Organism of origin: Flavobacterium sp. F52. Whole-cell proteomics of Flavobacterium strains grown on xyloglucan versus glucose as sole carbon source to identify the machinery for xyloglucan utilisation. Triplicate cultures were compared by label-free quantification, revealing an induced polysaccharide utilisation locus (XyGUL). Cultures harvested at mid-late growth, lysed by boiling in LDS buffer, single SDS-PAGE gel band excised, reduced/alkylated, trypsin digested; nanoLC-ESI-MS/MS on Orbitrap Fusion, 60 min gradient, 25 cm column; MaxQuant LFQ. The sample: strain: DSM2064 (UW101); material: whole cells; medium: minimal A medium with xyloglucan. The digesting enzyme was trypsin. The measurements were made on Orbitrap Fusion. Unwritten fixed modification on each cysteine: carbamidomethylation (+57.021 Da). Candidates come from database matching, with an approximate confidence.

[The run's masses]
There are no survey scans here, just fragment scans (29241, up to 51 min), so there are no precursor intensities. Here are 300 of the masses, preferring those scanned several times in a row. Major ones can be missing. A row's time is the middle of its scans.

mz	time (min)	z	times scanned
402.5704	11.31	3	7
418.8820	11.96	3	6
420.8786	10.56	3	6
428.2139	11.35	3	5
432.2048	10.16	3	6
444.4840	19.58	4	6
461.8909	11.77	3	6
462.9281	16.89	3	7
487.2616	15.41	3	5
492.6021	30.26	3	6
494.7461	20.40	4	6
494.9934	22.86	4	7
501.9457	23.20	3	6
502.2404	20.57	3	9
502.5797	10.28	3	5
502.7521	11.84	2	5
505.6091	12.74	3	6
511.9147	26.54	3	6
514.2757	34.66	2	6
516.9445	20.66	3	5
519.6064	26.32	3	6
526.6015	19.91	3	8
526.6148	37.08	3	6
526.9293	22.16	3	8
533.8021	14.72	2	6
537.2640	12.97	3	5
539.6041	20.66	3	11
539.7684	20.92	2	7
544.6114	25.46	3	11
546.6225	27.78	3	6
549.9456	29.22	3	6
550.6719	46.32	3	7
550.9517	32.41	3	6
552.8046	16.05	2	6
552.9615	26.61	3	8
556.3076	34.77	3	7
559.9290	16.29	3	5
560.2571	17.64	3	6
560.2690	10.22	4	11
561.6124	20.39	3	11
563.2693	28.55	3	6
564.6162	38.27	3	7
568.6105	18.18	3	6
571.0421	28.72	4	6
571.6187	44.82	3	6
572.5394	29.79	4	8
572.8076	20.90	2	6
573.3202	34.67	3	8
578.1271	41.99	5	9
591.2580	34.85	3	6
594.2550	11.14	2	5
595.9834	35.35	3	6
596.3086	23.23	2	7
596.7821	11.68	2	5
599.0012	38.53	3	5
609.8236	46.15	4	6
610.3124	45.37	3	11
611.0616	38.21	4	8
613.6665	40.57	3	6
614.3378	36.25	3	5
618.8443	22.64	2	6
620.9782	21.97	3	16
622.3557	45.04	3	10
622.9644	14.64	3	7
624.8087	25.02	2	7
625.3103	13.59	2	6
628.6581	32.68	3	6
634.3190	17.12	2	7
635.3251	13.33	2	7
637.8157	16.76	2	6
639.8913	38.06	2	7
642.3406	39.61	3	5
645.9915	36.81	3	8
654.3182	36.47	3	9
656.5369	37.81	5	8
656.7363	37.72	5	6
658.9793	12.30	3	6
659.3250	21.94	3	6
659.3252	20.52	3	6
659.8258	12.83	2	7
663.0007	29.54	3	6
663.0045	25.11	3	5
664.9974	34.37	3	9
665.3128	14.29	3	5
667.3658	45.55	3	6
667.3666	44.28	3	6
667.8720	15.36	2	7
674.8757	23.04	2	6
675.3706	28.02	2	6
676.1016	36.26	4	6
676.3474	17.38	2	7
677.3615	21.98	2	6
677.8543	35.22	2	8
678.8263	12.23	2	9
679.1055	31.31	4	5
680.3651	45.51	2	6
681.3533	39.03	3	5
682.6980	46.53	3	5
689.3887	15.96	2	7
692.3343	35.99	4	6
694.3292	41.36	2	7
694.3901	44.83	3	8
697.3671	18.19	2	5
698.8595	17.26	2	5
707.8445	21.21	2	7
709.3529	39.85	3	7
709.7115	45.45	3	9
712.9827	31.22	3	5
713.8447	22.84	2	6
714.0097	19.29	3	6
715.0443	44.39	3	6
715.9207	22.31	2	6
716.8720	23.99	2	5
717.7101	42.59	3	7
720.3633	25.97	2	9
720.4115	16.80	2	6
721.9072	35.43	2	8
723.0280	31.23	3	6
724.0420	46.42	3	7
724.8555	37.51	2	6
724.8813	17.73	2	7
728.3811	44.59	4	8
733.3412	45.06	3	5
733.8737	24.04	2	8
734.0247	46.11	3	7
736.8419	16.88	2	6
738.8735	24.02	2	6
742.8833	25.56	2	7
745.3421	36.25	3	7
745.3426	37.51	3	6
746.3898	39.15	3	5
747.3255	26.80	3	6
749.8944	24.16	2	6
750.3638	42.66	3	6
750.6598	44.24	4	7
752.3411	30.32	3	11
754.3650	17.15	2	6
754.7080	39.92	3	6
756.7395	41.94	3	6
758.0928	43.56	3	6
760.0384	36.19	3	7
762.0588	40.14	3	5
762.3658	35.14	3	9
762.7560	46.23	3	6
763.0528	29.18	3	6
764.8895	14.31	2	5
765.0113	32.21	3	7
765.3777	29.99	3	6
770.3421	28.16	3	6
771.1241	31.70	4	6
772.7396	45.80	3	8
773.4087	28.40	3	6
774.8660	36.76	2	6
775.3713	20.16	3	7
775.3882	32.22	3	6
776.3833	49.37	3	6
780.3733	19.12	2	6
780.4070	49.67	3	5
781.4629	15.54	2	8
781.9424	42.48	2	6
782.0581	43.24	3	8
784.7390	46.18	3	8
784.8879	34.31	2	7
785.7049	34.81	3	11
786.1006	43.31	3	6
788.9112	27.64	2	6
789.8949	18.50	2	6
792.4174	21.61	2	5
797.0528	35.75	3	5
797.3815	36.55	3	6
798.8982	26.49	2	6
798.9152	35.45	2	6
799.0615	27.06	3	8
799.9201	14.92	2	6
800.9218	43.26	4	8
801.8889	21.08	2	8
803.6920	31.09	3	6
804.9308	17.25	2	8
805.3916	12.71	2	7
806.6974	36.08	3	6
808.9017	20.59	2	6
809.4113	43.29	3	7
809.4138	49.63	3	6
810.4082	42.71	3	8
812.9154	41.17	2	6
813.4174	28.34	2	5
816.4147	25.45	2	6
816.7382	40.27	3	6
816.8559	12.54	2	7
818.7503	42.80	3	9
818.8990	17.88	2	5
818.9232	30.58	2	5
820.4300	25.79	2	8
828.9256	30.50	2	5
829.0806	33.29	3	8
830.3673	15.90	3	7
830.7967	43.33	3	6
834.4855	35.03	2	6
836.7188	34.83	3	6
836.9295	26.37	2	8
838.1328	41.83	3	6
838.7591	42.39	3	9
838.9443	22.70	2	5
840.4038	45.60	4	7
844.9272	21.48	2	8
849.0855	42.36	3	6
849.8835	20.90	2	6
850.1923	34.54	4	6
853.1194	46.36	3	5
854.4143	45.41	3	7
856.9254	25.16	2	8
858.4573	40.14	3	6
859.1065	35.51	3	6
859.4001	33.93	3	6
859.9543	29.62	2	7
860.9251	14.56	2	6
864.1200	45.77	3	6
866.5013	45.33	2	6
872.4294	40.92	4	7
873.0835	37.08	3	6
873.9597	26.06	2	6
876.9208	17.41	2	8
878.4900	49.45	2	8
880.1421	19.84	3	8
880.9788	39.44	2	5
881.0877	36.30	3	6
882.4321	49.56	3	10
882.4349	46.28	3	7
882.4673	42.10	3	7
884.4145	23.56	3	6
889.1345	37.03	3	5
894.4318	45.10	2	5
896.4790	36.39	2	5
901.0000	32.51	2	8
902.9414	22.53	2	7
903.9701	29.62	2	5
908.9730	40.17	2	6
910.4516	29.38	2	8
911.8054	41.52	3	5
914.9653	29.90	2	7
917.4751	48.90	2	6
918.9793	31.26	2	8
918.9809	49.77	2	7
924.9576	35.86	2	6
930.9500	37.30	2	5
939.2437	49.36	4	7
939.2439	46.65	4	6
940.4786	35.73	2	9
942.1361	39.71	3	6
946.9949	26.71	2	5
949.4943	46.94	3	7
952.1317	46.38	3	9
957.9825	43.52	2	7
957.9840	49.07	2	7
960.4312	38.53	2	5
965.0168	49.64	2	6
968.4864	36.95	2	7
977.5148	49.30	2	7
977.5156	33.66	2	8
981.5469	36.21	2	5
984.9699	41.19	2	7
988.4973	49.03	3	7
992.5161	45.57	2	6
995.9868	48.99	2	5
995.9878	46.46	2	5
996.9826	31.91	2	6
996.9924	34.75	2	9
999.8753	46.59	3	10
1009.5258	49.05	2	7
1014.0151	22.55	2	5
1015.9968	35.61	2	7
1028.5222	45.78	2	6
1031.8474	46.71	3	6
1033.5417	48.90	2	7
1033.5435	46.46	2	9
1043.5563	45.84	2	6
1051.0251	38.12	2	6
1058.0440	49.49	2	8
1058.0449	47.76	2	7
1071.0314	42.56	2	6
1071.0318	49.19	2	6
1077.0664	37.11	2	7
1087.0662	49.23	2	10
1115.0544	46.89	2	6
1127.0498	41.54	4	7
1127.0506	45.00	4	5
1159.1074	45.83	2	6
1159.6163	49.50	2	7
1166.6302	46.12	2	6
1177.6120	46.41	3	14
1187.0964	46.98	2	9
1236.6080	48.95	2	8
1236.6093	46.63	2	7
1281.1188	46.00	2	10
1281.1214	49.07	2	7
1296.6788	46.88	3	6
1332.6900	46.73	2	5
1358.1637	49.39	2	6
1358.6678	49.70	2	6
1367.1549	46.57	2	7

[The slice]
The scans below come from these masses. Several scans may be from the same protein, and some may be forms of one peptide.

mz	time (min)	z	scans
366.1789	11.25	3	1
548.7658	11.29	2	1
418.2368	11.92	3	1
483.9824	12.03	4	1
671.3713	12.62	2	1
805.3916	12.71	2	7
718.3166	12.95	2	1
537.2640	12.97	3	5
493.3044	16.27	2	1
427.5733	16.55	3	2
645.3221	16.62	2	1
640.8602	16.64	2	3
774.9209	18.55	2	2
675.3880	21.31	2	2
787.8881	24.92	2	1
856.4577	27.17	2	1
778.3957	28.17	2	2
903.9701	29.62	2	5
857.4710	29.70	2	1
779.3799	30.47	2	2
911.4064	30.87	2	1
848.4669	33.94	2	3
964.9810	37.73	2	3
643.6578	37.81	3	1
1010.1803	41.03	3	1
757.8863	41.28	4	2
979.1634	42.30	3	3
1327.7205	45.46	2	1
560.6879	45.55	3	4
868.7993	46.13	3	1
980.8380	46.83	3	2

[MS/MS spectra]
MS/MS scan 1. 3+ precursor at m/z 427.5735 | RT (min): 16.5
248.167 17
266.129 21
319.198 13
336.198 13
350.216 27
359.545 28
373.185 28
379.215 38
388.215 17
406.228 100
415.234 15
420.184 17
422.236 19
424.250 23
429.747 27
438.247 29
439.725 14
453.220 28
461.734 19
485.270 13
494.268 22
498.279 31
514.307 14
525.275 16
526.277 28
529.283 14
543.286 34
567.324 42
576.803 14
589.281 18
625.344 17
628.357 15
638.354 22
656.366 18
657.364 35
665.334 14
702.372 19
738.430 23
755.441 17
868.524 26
Peptide: FGAHLVIHSATK, probability 0.99
Protein: O-succinylhomoserine sulfhydrylase (metZ, A0A444W336, Flavobacterium anhuiense)
Annotated peaks: y3 319.198, int(HLV) 350.216, y10^3+ 359.545, y4-H2O 388.215, y4 406.228, b8^2+ 438.247, a5 498.279, y5-H2O 525.275, b5 526.277, y5 543.286, y11^2+ 567.324, b6 625.344, y6-H2O 638.354, y6 656.366, b7 738.430, y7 755.441, y8 868.524

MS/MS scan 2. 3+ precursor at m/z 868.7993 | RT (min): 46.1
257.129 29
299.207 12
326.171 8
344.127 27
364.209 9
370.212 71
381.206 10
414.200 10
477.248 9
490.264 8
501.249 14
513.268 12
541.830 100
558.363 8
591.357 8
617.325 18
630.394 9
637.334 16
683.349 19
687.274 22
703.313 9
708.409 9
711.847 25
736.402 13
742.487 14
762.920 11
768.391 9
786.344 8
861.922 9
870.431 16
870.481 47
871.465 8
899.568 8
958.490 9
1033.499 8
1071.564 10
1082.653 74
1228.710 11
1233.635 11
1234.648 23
Peptide: no confident match
Several fragments fit a peptide of similar m/z: GVGIYFVTQNPMDVPSGVLAQLGLK, charge 3, m/z 868.47; its peaks: b5 490.264, y5 558.363, b6 637.334, b7 736.402, y7 742.487, y11 1082.653

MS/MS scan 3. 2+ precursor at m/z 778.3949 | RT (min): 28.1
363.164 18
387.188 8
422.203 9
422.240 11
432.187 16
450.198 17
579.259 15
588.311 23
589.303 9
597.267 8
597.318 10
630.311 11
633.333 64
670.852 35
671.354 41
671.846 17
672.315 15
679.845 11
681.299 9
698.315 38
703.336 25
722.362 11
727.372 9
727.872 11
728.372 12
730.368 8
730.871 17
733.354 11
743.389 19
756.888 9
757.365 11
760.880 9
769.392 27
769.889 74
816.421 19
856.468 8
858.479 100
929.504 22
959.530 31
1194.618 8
Peptide: TNFSFTPKPNFGAK, probability 0.99
Protein: DUF1343 domain-containing protein (BB050_02769, A0AAC9D154, Flavobacterium anhuiense)
Annotated peaks: b3 363.164, a4 422.203, y4 422.240, b4-H2O 432.187, b4 450.198, b5-H2O 579.259, y11-H2O^2+ 588.311, b5 597.267, y11^2+ 597.318, y6 633.333, y12^2+ 670.852, y12^2+ 13C 671.354, b6 698.315, y13^2+ 727.872, y13^2+ 13C 728.372, parent-H2O^2+ 769.392, parent-NH3^2+ 769.889, y8 858.479, y9 959.530

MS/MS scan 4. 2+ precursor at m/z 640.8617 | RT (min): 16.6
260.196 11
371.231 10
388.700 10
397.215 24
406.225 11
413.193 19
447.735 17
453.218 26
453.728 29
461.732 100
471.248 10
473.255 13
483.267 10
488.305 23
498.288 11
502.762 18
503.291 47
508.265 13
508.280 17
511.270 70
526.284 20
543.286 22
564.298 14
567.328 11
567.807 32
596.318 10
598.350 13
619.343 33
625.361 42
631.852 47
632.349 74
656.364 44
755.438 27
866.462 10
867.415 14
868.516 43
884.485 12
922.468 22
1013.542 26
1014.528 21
The same neutral mass as scan 1, at another charge and at about the same time. The peaks in common include scan 1's b5, y4, y5, y6, y7, y8 and y11^2+.
Peptide: FGAHLVIHSATK, probability 0.90
Protein: O-succinylhomoserine sulfhydrylase (metZ, A0A444W336, Flavobacterium anhuiense)
Annotated peaks: y4 406.225, b4 413.193, y9^2+ 503.291, b5-H2O 508.265, b10-H2O^2+ 508.280, b5 526.284, y5 543.286, y11^2+ 567.328, b11^2+ 567.807, parent-H2O^2+ 631.852, parent-NH3^2+ 632.349, y6 656.364, y7 755.438, y8 868.516

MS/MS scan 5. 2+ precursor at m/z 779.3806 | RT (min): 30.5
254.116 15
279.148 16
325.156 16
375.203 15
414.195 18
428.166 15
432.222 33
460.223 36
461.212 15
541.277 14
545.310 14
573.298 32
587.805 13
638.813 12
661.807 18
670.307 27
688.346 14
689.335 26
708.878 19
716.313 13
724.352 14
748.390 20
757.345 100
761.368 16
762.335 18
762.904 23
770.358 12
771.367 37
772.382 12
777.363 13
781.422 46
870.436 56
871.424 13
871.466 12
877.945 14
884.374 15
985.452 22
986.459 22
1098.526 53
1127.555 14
Peptide: [Gln->pyro-Glu]-QKGYLDLSSSYTGR, probability 0.90
Annotated peaks: b3-H2O 279.148, a4 432.222, b4 460.223, b5 573.298, y6 670.307, y7 757.345, parent-H2O^2+ 770.358, y8 870.436, b8-NH3 871.424, y9 985.452, y9 13C 986.459, y10 1098.526

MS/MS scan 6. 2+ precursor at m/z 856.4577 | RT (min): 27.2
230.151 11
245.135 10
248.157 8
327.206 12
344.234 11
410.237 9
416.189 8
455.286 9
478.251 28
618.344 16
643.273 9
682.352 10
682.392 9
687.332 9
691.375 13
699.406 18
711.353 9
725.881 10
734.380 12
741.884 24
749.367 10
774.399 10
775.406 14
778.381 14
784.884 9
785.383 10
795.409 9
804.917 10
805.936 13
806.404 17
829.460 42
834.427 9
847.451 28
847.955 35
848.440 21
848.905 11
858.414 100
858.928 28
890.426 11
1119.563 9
Peptide: TKLGQYTDTIIETTK, probability 0.90
Annotated peaks: b2 230.151, y2 248.157, y4 478.251, b12^2+ 682.352, b6 691.375, y13^2+ 741.884, b14-H2O^2+ 774.399, b7-NH3 775.406, y14^2+ 805.936, parent-H2O^2+ 847.451, parent-NH3^2+ 847.955, b8-NH3 890.426

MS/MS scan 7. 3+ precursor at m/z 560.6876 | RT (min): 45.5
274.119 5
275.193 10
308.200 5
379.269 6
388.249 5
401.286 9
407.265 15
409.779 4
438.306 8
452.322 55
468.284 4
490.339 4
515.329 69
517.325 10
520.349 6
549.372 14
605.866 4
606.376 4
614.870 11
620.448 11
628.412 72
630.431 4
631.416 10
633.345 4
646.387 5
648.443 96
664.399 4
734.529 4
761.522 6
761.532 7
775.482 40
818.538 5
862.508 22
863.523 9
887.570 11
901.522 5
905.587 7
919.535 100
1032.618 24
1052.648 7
Peptide: KIPLPVIGSFINLLR, probability 0.99
Annotated peaks: b5^2+ 275.193, y6^2+ 388.249, y3 401.286, int(PLPV) 407.265, b8^2+ 409.779, b4 452.322, y4 515.329, int(PLPVI) 520.349, b5 549.372, y11-H2O^2+ 605.866, y11^2+ 614.870, a6 620.448, y5 628.412, b6-H2O 630.431, b6-NH3 631.416, b6 648.443, b7 761.532, y6 775.482, b8 818.538, y7 862.508, b9-H2O 887.570, y8-H2O 901.522, b9 905.587, y8 919.535, y9 1032.618, b10 1052.648

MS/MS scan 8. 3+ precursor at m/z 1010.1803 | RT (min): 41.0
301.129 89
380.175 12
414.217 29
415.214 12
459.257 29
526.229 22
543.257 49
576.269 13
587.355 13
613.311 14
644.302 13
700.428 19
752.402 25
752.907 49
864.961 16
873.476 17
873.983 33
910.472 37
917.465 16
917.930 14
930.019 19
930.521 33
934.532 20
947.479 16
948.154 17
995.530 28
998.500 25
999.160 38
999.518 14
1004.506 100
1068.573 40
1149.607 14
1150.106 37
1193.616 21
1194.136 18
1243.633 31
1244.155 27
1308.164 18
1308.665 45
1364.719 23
Peptide: WNIETSYFEINKPETIESFIKPNTK, probability 0.99
Protein: O-succinylhomoserine sulfhydrylase (metZ, A0A444W336, Flavobacterium anhuiense)
Annotated peaks: b2 301.129, b3 414.217, y4 459.257, b4-NH3 526.229, b4 543.257, y5 587.355, b5 644.302, y6 700.428, y13^2+ 752.402, y15-NH3^2+ 864.961, y15^2+ 873.476, y15^2+ 13C 873.983, b15-H2O^2+ 917.930, y16^2+ 930.019, y16^2+ 13C 930.521, y8 934.532, y24^3+ 948.154, parent-NH3^3+ 1004.506, y19^2+ 1149.607, y19^2+ 13C 1150.106, y21^2+ 1243.633, y22^2+ 1308.164, y22^2+ 13C 1308.665, y23^2+ 1364.719

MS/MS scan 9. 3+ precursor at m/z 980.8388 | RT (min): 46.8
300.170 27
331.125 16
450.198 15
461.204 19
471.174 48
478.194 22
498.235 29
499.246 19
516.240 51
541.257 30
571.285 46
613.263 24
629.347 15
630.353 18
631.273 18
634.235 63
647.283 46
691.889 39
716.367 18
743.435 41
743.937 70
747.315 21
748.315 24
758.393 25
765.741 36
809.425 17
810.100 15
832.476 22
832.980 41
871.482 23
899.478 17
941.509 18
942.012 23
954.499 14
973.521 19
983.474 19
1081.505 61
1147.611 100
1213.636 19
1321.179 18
Peptide: LWSEMPDSLSMPIAPTLSLLEGLHFR, probability 0.90
Annotated peaks: b2 300.170, b4-H2O 498.235, b4 516.240, y5 629.347, int(PDSLSM) 631.273, b5 647.283, y12^2+ 691.889, y6 758.393, y15^2+ 832.476, y15^2+ 13C 832.980, y7 871.482, y17^2+ 941.509, y17^2+ 13C 942.012, y21^2+ 1147.611, y24^2+ 1321.179

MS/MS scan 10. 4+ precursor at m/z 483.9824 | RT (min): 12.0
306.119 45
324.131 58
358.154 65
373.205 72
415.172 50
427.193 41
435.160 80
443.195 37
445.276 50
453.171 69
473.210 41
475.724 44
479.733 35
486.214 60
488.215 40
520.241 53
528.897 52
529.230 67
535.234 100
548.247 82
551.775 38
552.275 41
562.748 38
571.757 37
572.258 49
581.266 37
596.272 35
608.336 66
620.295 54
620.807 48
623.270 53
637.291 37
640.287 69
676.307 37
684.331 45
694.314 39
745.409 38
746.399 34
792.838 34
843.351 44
Peptide: EGHEIAGHGYHHYNALK, probability 0.99
Annotated peaks: b3-H2O 306.119, b3 324.131, y6^2+ 373.205, int(HYN) 415.172, b4-H2O 435.160, y4 445.276, b4 453.171, parent-NH3^4+ 479.733, b5-H2O 548.247, y9^2+ 551.775, y9^2+ 13C 552.275, b16^3+ 596.272, y5 608.336, y10^2+ 620.295, b6 637.291, b7-H2O 676.307, y12^2+ 684.331, b7 694.314, y6 745.409, b14-H2O^2+ 792.838

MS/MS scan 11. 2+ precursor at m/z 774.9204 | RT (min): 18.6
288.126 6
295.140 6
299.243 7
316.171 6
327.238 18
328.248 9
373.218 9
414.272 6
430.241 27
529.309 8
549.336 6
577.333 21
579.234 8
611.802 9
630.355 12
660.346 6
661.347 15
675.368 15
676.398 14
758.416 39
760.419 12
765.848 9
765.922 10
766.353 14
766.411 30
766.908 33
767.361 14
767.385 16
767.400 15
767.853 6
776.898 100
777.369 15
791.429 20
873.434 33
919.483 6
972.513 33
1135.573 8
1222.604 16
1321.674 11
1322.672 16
Peptide: KVVSYVDQTVGPTR, probability 0.99
Annotated peaks: a3 299.243, b3 327.238, y3 373.218, b4 414.272, y4 430.241, y5 529.309, a5 549.336, b5 577.333, y11^2+ 611.802, y6 630.355, y12^2+ 661.347, b6 676.398, y7 758.416, parent-H2O^2+ 765.922, parent-NH3^2+ 766.411, parent-NH3^2+ 13C 766.908, b7 791.429, y8 873.434, b8 919.483, y9 972.513, y10 1135.573, y11 1222.604, y12 1321.674, y12 13C 1322.672

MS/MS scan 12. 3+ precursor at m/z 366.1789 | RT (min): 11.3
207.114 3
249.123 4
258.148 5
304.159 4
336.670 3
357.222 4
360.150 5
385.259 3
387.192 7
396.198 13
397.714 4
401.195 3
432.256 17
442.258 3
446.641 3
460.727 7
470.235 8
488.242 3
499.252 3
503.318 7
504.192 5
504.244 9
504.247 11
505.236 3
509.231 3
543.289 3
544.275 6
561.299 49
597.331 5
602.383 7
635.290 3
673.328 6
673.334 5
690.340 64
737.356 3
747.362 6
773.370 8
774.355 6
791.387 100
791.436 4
Peptide: ASFTEEKER, probability 0.99
Protein: O-succinylhomoserine sulfhydrylase (metZ, A0A444W336, Flavobacterium anhuiense)
Annotated peaks: int(FT) 249.123, y2 304.159, y5-H2O^2+ 336.670, y6-H2O^2+ 387.192, y6^2+ 396.198, y3 432.256, y7-H2O^2+ 460.727, y8-H2O^2+ 504.244, y4-H2O 543.289, y4-NH3 544.275, y4 561.299, y5 690.340, y6-H2O 773.370, y6-NH3 774.355, y6 791.387

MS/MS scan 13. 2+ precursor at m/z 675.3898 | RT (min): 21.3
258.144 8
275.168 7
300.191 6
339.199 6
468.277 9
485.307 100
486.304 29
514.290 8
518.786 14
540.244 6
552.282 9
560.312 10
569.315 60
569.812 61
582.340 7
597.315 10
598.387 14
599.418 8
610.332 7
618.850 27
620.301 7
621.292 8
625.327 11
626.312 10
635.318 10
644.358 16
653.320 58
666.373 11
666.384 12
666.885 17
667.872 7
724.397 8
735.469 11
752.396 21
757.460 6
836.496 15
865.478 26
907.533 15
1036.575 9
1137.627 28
Peptide: IVTEATHIPLQK, probability 0.99
Annotated peaks: y2-NH3 258.144, y2 275.168, int(PLQ) 339.199, y4-NH3 468.277, y4 485.307, b5 514.290, y9^2+ 518.786, y10-H2O^2+ 560.312, y10^2+ 569.315, y10^2+ 13C 569.812, b6-H2O 597.315, y5 598.387, y11-NH3^2+ 610.332, y11^2+ 618.850, parent-H2O^2+ 666.384, parent-NH3^2+ 666.885, a7 724.397, b7 752.396, y7 836.496, b8 865.478, y8 907.533, y9 1036.575, y10 1137.627

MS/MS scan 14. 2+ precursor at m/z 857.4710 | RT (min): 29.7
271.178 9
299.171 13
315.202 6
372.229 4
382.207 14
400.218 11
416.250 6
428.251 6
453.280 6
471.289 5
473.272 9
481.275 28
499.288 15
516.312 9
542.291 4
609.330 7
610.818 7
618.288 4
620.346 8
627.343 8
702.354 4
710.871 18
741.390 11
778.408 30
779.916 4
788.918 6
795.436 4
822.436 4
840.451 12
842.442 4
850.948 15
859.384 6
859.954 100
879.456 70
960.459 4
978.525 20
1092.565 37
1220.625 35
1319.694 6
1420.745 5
Peptide: KIAVQTIFAPEHGFR, probability 0.60
Protein: DUF1343 domain-containing protein (BB050_02769, A0AAC9D154, Flavobacterium anhuiense), if the peptide is right
Annotated peaks: y8 960.459

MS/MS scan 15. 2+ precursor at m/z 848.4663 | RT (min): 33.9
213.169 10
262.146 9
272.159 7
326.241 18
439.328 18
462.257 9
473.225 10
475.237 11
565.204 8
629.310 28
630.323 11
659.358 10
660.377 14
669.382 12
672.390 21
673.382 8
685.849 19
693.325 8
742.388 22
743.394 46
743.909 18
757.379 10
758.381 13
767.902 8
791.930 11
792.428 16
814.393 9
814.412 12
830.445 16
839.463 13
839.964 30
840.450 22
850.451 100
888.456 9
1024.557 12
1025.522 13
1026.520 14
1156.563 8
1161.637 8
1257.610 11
Peptide: IVLLTMHSEPLTVDK, probability 0.99
Annotated peaks: b3 326.241, b4 439.328, y4 462.257, y11^2+ 629.310, b12-H2O^2+ 659.358, y6 672.390, y12^2+ 685.849, y13^2+ 742.388, y14^2+ 791.930, y14^2+ 13C 792.428, parent-H2O^2+ 839.463, parent-NH3^2+ 839.964, y8 888.456, b9 1024.557, y9 1025.522, y9 13C 1026.520, y10 1156.563, y11 1257.610

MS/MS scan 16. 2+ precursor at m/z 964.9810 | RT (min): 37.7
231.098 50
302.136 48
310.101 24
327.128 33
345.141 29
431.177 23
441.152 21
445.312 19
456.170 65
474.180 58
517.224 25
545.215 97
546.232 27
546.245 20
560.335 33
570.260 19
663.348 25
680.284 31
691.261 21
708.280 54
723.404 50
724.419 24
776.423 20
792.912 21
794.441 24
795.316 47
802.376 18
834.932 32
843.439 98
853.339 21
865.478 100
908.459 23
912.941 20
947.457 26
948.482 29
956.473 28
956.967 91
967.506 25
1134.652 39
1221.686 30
Peptide: NETEAYSGLVAAYDKLGK, probability 0.99
Annotated peaks: int(ET) 231.098, int(TEA) 302.136, b3-H2O 327.128, b3 345.141, int(ETEA) 431.177, y4 445.312, b4-H2O 456.170, b4 474.180, a5 517.224, b5 545.215, y5 560.335, a6 680.284, b6-NH3 691.261, b6 708.280, y6 723.404, y7-H2O 776.423, y15^2+ 792.912, y7 794.441, b7 795.316, y16-NH3^2+ 834.932, y16^2+ 843.439, y8 865.478, parent-NH3^2+ 956.473, y11 1134.652, y12 1221.686

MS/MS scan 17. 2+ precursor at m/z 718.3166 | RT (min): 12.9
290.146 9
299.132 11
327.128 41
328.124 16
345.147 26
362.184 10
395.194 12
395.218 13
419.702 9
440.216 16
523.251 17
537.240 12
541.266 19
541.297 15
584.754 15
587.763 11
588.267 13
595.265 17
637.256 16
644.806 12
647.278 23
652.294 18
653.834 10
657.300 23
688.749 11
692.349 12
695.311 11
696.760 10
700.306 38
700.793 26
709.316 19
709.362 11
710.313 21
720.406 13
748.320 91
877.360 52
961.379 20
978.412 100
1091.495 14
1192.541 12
Peptide: ENTLTETQNDDR, probability 0.99
Annotated peaks: y2 290.146, b3-H2O 327.128, b4-H2O 440.216, y9-H2O^2+ 537.240, b5-H2O 541.266, y10-NH3^2+ 588.267, y5 647.278, parent-H2O^2+ 709.316, y6 748.320, y7 877.360, y8-NH3 961.379, y8 978.412, y9 1091.495, y10 1192.541

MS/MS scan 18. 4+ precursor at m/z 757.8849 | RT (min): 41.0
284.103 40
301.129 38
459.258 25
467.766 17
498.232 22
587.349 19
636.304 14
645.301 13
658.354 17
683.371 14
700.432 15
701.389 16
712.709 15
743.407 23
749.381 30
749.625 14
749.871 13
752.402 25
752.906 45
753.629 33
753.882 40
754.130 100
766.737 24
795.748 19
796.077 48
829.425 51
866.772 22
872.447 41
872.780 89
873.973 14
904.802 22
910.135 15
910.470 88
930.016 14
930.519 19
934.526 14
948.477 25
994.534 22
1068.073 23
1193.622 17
Same neutral mass as scan 8, at another charge and at about the same time. The peaks in common include scan 8's b2, y4, y5, y6, y8, y13^2+ and y16^2+.
Peptide: WNIETSYFEINKPETIESFIKPNTK, probability 0.99
Protein: O-succinylhomoserine sulfhydrylase (metZ, A0A444W336, Flavobacterium anhuiense)
Annotated peaks: b2-NH3 284.103, b2 301.129, y4 459.258, y8^2+ 467.766, y5 587.349, y6 700.432, y13-H2O^2+ 743.407, y13^2+ 752.402, y13^2+ 13C 752.906, parent-NH3^4+ 753.629, parent-NH3^4+ 13C 753.882, parent-NH3^4+ 13C2 754.130, y19^3+ 766.737, y20^3+ 795.748, y20^3+ 13C 796.077, y21^3+ 829.425, y22^3+ 872.447, y22^3+ 13C 872.780, y23^3+ 910.135, y16^2+ 930.016, y16^2+ 13C 930.519, y8 934.526, y17^2+ 994.534, y18^2+ 1068.073

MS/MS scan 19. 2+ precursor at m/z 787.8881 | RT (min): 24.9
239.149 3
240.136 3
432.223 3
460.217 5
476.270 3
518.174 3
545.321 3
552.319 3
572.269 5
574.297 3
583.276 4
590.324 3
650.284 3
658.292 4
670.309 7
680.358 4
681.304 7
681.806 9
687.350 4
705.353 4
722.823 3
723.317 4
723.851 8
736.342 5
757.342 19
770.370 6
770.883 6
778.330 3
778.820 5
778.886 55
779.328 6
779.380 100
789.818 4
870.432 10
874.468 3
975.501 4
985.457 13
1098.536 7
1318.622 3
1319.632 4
Against scan 5, this peptide measures about 17.02 Da heavier. Shared peaks include that scan's y6, y7, y8, y9 and y10. Shifted by that mass: that scan's b5 to 590.324.
Peptide: QKGYLDLSSSYTGR, probability 0.99
Annotated peaks: b2-H2O 239.149, b2-NH3 240.136, b4-NH3 460.217, y5 583.276, b5 590.324, y6 670.309, b6-H2O 687.350, b6 705.353, y13^2+ 723.851, y7 757.342, parent-H2O^2+ 778.886, parent-NH3^2+ 779.380, y8 870.432, y9 985.457, y10 1098.536, y12 1318.622, y12 13C 1319.632

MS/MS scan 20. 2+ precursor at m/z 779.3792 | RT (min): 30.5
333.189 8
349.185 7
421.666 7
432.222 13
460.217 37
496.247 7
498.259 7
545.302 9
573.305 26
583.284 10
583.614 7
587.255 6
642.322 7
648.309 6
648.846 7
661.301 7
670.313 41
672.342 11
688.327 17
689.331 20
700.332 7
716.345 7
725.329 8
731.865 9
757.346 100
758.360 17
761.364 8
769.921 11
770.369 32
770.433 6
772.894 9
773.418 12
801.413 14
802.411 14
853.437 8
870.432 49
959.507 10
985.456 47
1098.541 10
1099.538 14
Same precursor as scan 5 and at about the same time. The peaks in common include that scan's b4, b5, y6, y7, y8, y9 and y10.
Peptide: [Gln->pyro-Glu]-QKGYLDLSSSYTGR, probability 0.99
Annotated peaks: y3 333.189, int(KGY) 349.185, a4 432.222, b4 460.217, y4 496.247, b5 573.305, y5 583.284, y6 670.313, b6 688.327, y7 757.346, parent-H2O^2+ 770.369, a7 773.418, b7 801.413, b7 13C 802.411, y8 870.432, y9 985.456, y10 1098.541

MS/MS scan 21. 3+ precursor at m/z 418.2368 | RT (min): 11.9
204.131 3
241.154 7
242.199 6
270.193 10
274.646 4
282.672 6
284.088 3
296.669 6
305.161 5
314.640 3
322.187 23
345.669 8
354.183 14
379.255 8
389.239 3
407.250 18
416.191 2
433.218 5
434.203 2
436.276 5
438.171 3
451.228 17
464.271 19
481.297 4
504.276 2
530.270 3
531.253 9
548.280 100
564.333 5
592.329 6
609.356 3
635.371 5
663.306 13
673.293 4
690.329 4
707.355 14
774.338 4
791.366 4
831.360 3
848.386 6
Peptide: AKDLLAHGAATGK, probability 0.60
Annotated peaks: y2 204.131, y6 504.276
Apparently also in the isolation window: RLHGQDPEFR, charge 3, m/z 418.88; its peaks: b2 270.193, y2 322.187, b3 407.250, y3 451.228, b4 464.271, y4 548.280, b5 592.329, y5 663.306, b6 707.355, y6 791.366, y7 848.386

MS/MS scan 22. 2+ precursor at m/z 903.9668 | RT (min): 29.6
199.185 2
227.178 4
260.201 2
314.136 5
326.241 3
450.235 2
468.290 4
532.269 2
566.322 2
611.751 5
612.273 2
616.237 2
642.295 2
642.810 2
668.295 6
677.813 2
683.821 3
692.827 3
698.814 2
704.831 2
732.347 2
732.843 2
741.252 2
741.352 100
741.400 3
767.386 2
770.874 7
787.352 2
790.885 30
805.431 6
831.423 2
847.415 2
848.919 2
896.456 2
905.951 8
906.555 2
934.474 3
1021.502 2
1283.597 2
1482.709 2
Peptide: ILVPTDFSEHAEHALK, probability 0.99
Annotated peaks: b2 227.178, y2 260.201, b3 326.241, y4 468.290, y11^2+ 642.295, y12-H2O^2+ 683.821, y12^2+ 692.827, y13-H2O^2+ 732.347, y13-NH3^2+ 732.843, y13^2+ 741.352, y14^2+ 790.885, y7 805.431, y15^2+ 847.415, y8 934.474, y9 1021.502, y11 1283.597

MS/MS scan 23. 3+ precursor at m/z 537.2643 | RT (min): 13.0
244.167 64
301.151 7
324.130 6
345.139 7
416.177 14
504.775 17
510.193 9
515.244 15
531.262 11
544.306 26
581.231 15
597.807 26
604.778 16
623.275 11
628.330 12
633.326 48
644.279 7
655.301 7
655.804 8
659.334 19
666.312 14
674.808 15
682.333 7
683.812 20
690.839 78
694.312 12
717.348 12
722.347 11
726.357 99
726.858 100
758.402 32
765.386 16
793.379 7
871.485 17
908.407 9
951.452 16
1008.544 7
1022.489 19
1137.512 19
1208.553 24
Peptide: GTADAGEHIVDGKDPK, probability 0.99
Protein: DUF1343 domain-containing protein (BB050_02769, A0AAC9D154, Flavobacterium anhuiense)
Annotated peaks: y2 244.167, int(DGK) 301.151, int(GEH) 324.130, b4 345.139, b5 416.177, y9^2+ 504.775, parent-H2O^3+ 531.262, y5 544.306, y11^2+ 597.807, y12^2+ 633.326, y6 659.334, b14-H2O^2+ 674.808, b14^2+ 683.812, y13^2+ 690.839, y14-H2O^2+ 717.348, y14^2+ 726.357, y14^2+ 13C 726.858, y7 758.402, y8 871.485, b10 951.452, y9 1008.544

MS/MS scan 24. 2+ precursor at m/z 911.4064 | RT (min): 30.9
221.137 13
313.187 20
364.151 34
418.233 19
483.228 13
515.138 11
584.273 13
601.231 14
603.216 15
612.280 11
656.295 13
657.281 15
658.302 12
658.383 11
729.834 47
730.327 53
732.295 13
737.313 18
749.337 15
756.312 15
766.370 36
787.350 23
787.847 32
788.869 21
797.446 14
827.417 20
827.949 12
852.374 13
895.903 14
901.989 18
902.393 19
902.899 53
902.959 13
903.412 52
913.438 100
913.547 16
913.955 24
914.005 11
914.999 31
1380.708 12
Peptide: TFDFGSTYHNSFN[Deamidated]GVK, probability 0.55
Annotated peaks: b3 364.151, y4 418.233, y10^2+ 584.273, y12^2+ 656.295, y13^2+ 729.834, y7-NH3 749.337, b7 756.312, y7 766.370, y14^2+ 787.350, y14^2+ 13C 787.847, y15-NH3^2+ 852.374, parent-H2O^2+ 902.393, parent-NH3^2+ 902.899

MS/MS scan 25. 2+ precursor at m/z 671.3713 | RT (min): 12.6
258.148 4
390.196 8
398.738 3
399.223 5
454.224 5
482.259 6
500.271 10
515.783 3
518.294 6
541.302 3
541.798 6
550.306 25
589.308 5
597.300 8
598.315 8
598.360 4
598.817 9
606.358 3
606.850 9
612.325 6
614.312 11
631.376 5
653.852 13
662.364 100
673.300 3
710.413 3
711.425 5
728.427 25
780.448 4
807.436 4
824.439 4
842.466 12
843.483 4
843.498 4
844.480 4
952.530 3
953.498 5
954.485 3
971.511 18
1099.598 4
Peptide: ELKENPLKNEK, probability 0.99
Annotated peaks: y2-H2O 258.148, y3 390.196, int(ENPL) 454.224, b4-H2O 482.259, b4 500.271, y4 518.294, y9-H2O^2+ 541.302, y9-NH3^2+ 541.798, y9^2+ 550.306, b10-H2O^2+ 589.308, b10^2+ 598.315, b10^2+ 13C 598.817, y10^2+ 606.850, b5 614.312, y5 631.376, parent-H2O^2+ 662.364, y6-H2O 710.413, y6 728.427, b7-NH3 807.436, b7 824.439, y7 842.466, b8 952.530, y8-H2O 953.498, y8-NH3 954.485, y8 971.511, y9 1099.598

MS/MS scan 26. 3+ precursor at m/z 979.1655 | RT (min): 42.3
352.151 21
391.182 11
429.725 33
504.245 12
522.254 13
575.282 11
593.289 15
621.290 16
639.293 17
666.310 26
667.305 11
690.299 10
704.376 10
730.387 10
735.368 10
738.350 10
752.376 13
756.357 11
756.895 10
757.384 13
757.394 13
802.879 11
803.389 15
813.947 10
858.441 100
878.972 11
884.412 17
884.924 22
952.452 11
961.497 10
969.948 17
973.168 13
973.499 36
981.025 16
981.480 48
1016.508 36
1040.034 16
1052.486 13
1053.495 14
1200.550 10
Peptide: none found

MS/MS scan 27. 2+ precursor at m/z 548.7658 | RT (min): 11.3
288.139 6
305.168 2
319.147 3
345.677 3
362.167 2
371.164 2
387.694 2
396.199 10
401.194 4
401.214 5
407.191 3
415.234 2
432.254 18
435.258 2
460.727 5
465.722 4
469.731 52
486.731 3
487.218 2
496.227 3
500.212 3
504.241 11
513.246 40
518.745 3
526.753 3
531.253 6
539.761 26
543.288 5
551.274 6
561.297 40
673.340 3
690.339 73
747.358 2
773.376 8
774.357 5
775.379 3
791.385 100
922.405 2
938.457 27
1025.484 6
Same neutral mass as scan 12, in a different charge state and at about the same time. Shared peaks include that scan's y3, y4, y5, y6 and y6^2+.
Peptide: ASFTEEKER, probability 0.99
Protein: O-succinylhomoserine sulfhydrylase (metZ, A0A444W336, Flavobacterium anhuiense)
Annotated peaks: y5^2+ 345.677, y6^2+ 396.199, b4 407.191, y3 432.254, y7-H2O^2+ 460.727, y7^2+ 469.731, y8-H2O^2+ 504.241, y8^2+ 513.246, parent-H2O^2+ 539.761, y4-H2O 543.288, y4 561.297, y5 690.339, y6-H2O 773.376, y6-NH3 774.357, y6 791.385, b8 922.405, y7 938.457, y8 1025.484

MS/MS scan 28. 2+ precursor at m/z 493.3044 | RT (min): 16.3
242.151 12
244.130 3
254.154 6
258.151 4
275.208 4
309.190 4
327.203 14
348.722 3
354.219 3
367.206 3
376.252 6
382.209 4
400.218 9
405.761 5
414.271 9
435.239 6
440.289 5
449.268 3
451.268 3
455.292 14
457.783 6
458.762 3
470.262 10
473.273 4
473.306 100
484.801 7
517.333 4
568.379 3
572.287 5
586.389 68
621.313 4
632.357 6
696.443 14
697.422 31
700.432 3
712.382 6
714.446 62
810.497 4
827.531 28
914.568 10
Peptide: ASLQLPTKK, probability 0.70 or ASIQLPTKK, probability 0.30
Leucine and isoleucine cannot be told apart here.
Protein: YicC family protein (BWK62_03780, A0A246GCM1, Flavobacterium columnare)
Annotated peaks, assuming the first: int(LQ) 242.151, b3-H2O 254.154, y2 275.208, int(PTK-H2O) 309.190, int(PTK) 327.203, y6-H2O^2+ 348.722, y3 376.252, b4-H2O 382.209, b4 400.218, y7-NH3^2+ 405.761, y7^2+ 414.271, y8-NH3^2+ 449.268, y4-H2O 455.292, y8^2+ 457.783, y4 473.306, y5-H2O 568.379, y5 586.389, y6-H2O 696.443, y6-NH3 697.422, y6 714.446, y7-NH3 810.497, y7 827.531, y8 914.568

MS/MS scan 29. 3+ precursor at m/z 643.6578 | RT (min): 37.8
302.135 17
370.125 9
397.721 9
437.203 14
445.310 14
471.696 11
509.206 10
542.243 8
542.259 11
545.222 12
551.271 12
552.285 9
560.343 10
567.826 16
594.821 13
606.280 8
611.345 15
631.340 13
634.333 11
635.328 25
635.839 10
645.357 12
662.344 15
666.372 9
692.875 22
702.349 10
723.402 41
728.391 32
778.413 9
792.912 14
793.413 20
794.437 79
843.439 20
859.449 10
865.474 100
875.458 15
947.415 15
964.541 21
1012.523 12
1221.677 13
Same neutral mass as scan 16, in a different charge state and at about the same time. Recurring here: that scan's y4, y5, y6, y7, y8, y12, y15^2+ and y16^2+.
Peptide: NETEAYSGLVAAYDKLGK, probability 0.99
Annotated peaks: int(TEA) 302.135, y7^2+ 397.721, y4 445.310, b5 545.222, y5 560.343, y11^2+ 567.826, y12^2+ 611.345, y13^2+ 692.875, y6 723.402, y14^2+ 728.391, y15^2+ 792.912, y15^2+ 13C 793.413, y7 794.437, y16^2+ 843.439, y8 865.474, b9-H2O 947.415, y9 964.541, y12 1221.677

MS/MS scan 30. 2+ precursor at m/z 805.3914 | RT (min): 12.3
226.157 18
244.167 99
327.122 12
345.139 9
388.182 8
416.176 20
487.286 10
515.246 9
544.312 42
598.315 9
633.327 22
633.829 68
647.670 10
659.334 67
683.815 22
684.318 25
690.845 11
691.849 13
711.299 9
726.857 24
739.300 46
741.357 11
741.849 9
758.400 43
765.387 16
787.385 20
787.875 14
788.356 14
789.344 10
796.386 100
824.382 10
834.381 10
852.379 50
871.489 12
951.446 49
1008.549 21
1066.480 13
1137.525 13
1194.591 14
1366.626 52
Same neutral mass as scan 23, in a different charge state. Recurring here: that scan's y2, y5, y6, y7, y8, y9, y12^2+ and y13^2+.
Peptide: GTADAGEHIVDGKDPK, probability 0.99
Protein: DUF1343 domain-containing protein (BB050_02769, A0AAC9D154, Flavobacterium anhuiense)
Annotated peaks: y2-H2O 226.157, y2 244.167, b4 345.139, a5 388.182, b5 416.176, y4 487.286, y5 544.312, y12^2+ 633.327, y6 659.334, b14^2+ 683.815, b14^2+ 13C 684.318, y13^2+ 690.845, b8 739.300, y7 758.400, parent-H2O^2+ 796.386, b9-H2O 834.381, b9 852.379, y8 871.489, b10 951.446, y9 1008.549, b11 1066.480, y11 1194.591, b14 1366.626

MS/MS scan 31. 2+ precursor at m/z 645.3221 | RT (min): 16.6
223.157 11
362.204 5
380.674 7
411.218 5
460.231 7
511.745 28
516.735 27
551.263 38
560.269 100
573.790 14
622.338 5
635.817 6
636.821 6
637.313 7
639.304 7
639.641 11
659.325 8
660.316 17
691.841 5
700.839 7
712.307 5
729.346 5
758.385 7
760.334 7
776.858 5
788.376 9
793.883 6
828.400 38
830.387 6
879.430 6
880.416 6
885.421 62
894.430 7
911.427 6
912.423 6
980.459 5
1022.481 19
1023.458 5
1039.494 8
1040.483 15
Peptide: GIPHGPAPGAMER, probability 0.90
Protein: Homogentisate 1,2-dioxygenase (SAMN02927916_1140, A0ABY0LDB6, Flavobacterium anhuiense)
Annotated peaks: int(PHGPA) 460.231, y10^2+ 511.745, y11-H2O^2+ 551.263, y11^2+ 560.269, y6 660.316, y8 828.400, y9 885.421, y10 1022.481

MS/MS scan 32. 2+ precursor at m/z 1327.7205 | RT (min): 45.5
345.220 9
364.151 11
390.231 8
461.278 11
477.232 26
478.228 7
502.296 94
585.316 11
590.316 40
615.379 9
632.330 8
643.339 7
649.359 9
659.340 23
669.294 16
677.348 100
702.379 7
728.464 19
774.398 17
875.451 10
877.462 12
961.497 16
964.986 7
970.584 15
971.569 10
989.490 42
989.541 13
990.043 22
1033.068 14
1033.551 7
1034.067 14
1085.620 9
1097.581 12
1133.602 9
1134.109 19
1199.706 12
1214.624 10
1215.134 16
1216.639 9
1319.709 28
Peptide: ILYAESPTNPGVDVIDLELLGNIAK, probability 0.99
Protein: O-succinylhomoserine sulfhydrylase (metZ, A0A444W336, Flavobacterium anhuiense)
Annotated peaks: int(YAE) 364.151, b4 461.278, int(LYAE) 477.232, y5 502.296, b5 590.316, y6 615.379, b6-H2O 659.340, b6 677.348, y7 728.464, b7 774.398, b8 875.451, a9 961.497, y9 970.584, b9 989.490, y19^2+ 989.541, y19^2+ 13C 990.043, y20^2+ 1033.068, y10 1085.620, y21^2+ 1097.581, y23^2+ 1214.624, y23^2+ 13C 1215.134

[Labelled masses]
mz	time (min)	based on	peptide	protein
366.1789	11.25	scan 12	ASFTEEKER	metZ
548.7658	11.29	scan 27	ASFTEEKER	metZ
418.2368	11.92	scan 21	AKDLLAHGAATGK (uncertain)	-
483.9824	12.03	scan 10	EGHEIAGHGYHHYNALK	-
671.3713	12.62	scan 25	ELKENPLKNEK	-
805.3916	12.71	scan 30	GTADAGEHIVDGKDPK	DUF1343 domain-containing protein (A0AAC9D154)
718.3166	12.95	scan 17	ENTLTETQNDDR	-
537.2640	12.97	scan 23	GTADAGEHIVDGKDPK	DUF1343 domain-containing protein (A0AAC9D154)
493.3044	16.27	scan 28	ASLQLPTKK (I or L uncertain)	YicC family protein (A0A246GCM1)
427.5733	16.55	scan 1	FGAHLVIHSATK	metZ
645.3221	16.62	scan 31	GIPHGPAPGAMER	Homogentisate 1,2-dioxygenase (A0ABY0LDB6)
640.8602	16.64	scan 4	FGAHLVIHSATK	metZ
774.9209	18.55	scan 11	KVVSYVDQTVGPTR	-
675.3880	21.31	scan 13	IVTEATHIPLQK	-
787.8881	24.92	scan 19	QKGYLDLSSSYTGR	-
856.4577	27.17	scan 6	TKLGQYTDTIIETTK	-
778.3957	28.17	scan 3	TNFSFTPKPNFGAK	DUF1343 domain-containing protein (A0AAC9D154)
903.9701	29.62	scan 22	ILVPTDFSEHAEHALK	-
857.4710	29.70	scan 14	KIAVQTIFAPEHGFR (uncertain)	DUF1343 domain-containing protein (A0AAC9D154), if the peptide is right
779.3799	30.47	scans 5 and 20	[Gln->pyro-Glu]-QKGYLDLSSSYTGR	-
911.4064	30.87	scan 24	TFDFGSTYHNSFN[Deamidated]GVK (uncertain)	-
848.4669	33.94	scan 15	IVLLTMHSEPLTVDK	-
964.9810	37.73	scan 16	NETEAYSGLVAAYDKLGK	-
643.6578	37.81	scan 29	NETEAYSGLVAAYDKLGK	-
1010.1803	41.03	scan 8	WNIETSYFEINKPETIESFIKPNTK	metZ
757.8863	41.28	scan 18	WNIETSYFEINKPETIESFIKPNTK	metZ
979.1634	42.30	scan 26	no label	-
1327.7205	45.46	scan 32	ILYAESPTNPGVDVIDLELLGNIAK	metZ
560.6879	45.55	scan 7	KIPLPVIGSFINLLR	-
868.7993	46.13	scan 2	no label	-
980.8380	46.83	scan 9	LWSEMPDSLSMPIAPTLSLLEGLHFR	-

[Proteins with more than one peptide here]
- Scans 1, 4, 8, 12, 18, 27 and 32: 4 peptides of O-succinylhomoserine sulfhydrylase (metZ, A0A444W336, Flavobacterium anhuiense). These scans cover residues 45-53, 125-174 and 197-208 of its 390 residues.
- Scans 3, 23 and 30: 2 peptides of DUF1343 domain-containing protein (BB050_02769, A0AAC9D154, Flavobacterium anhuiense). These scans cover residues 99-114 and 297-310 of its 400 residues. Scan 14 may belong here too.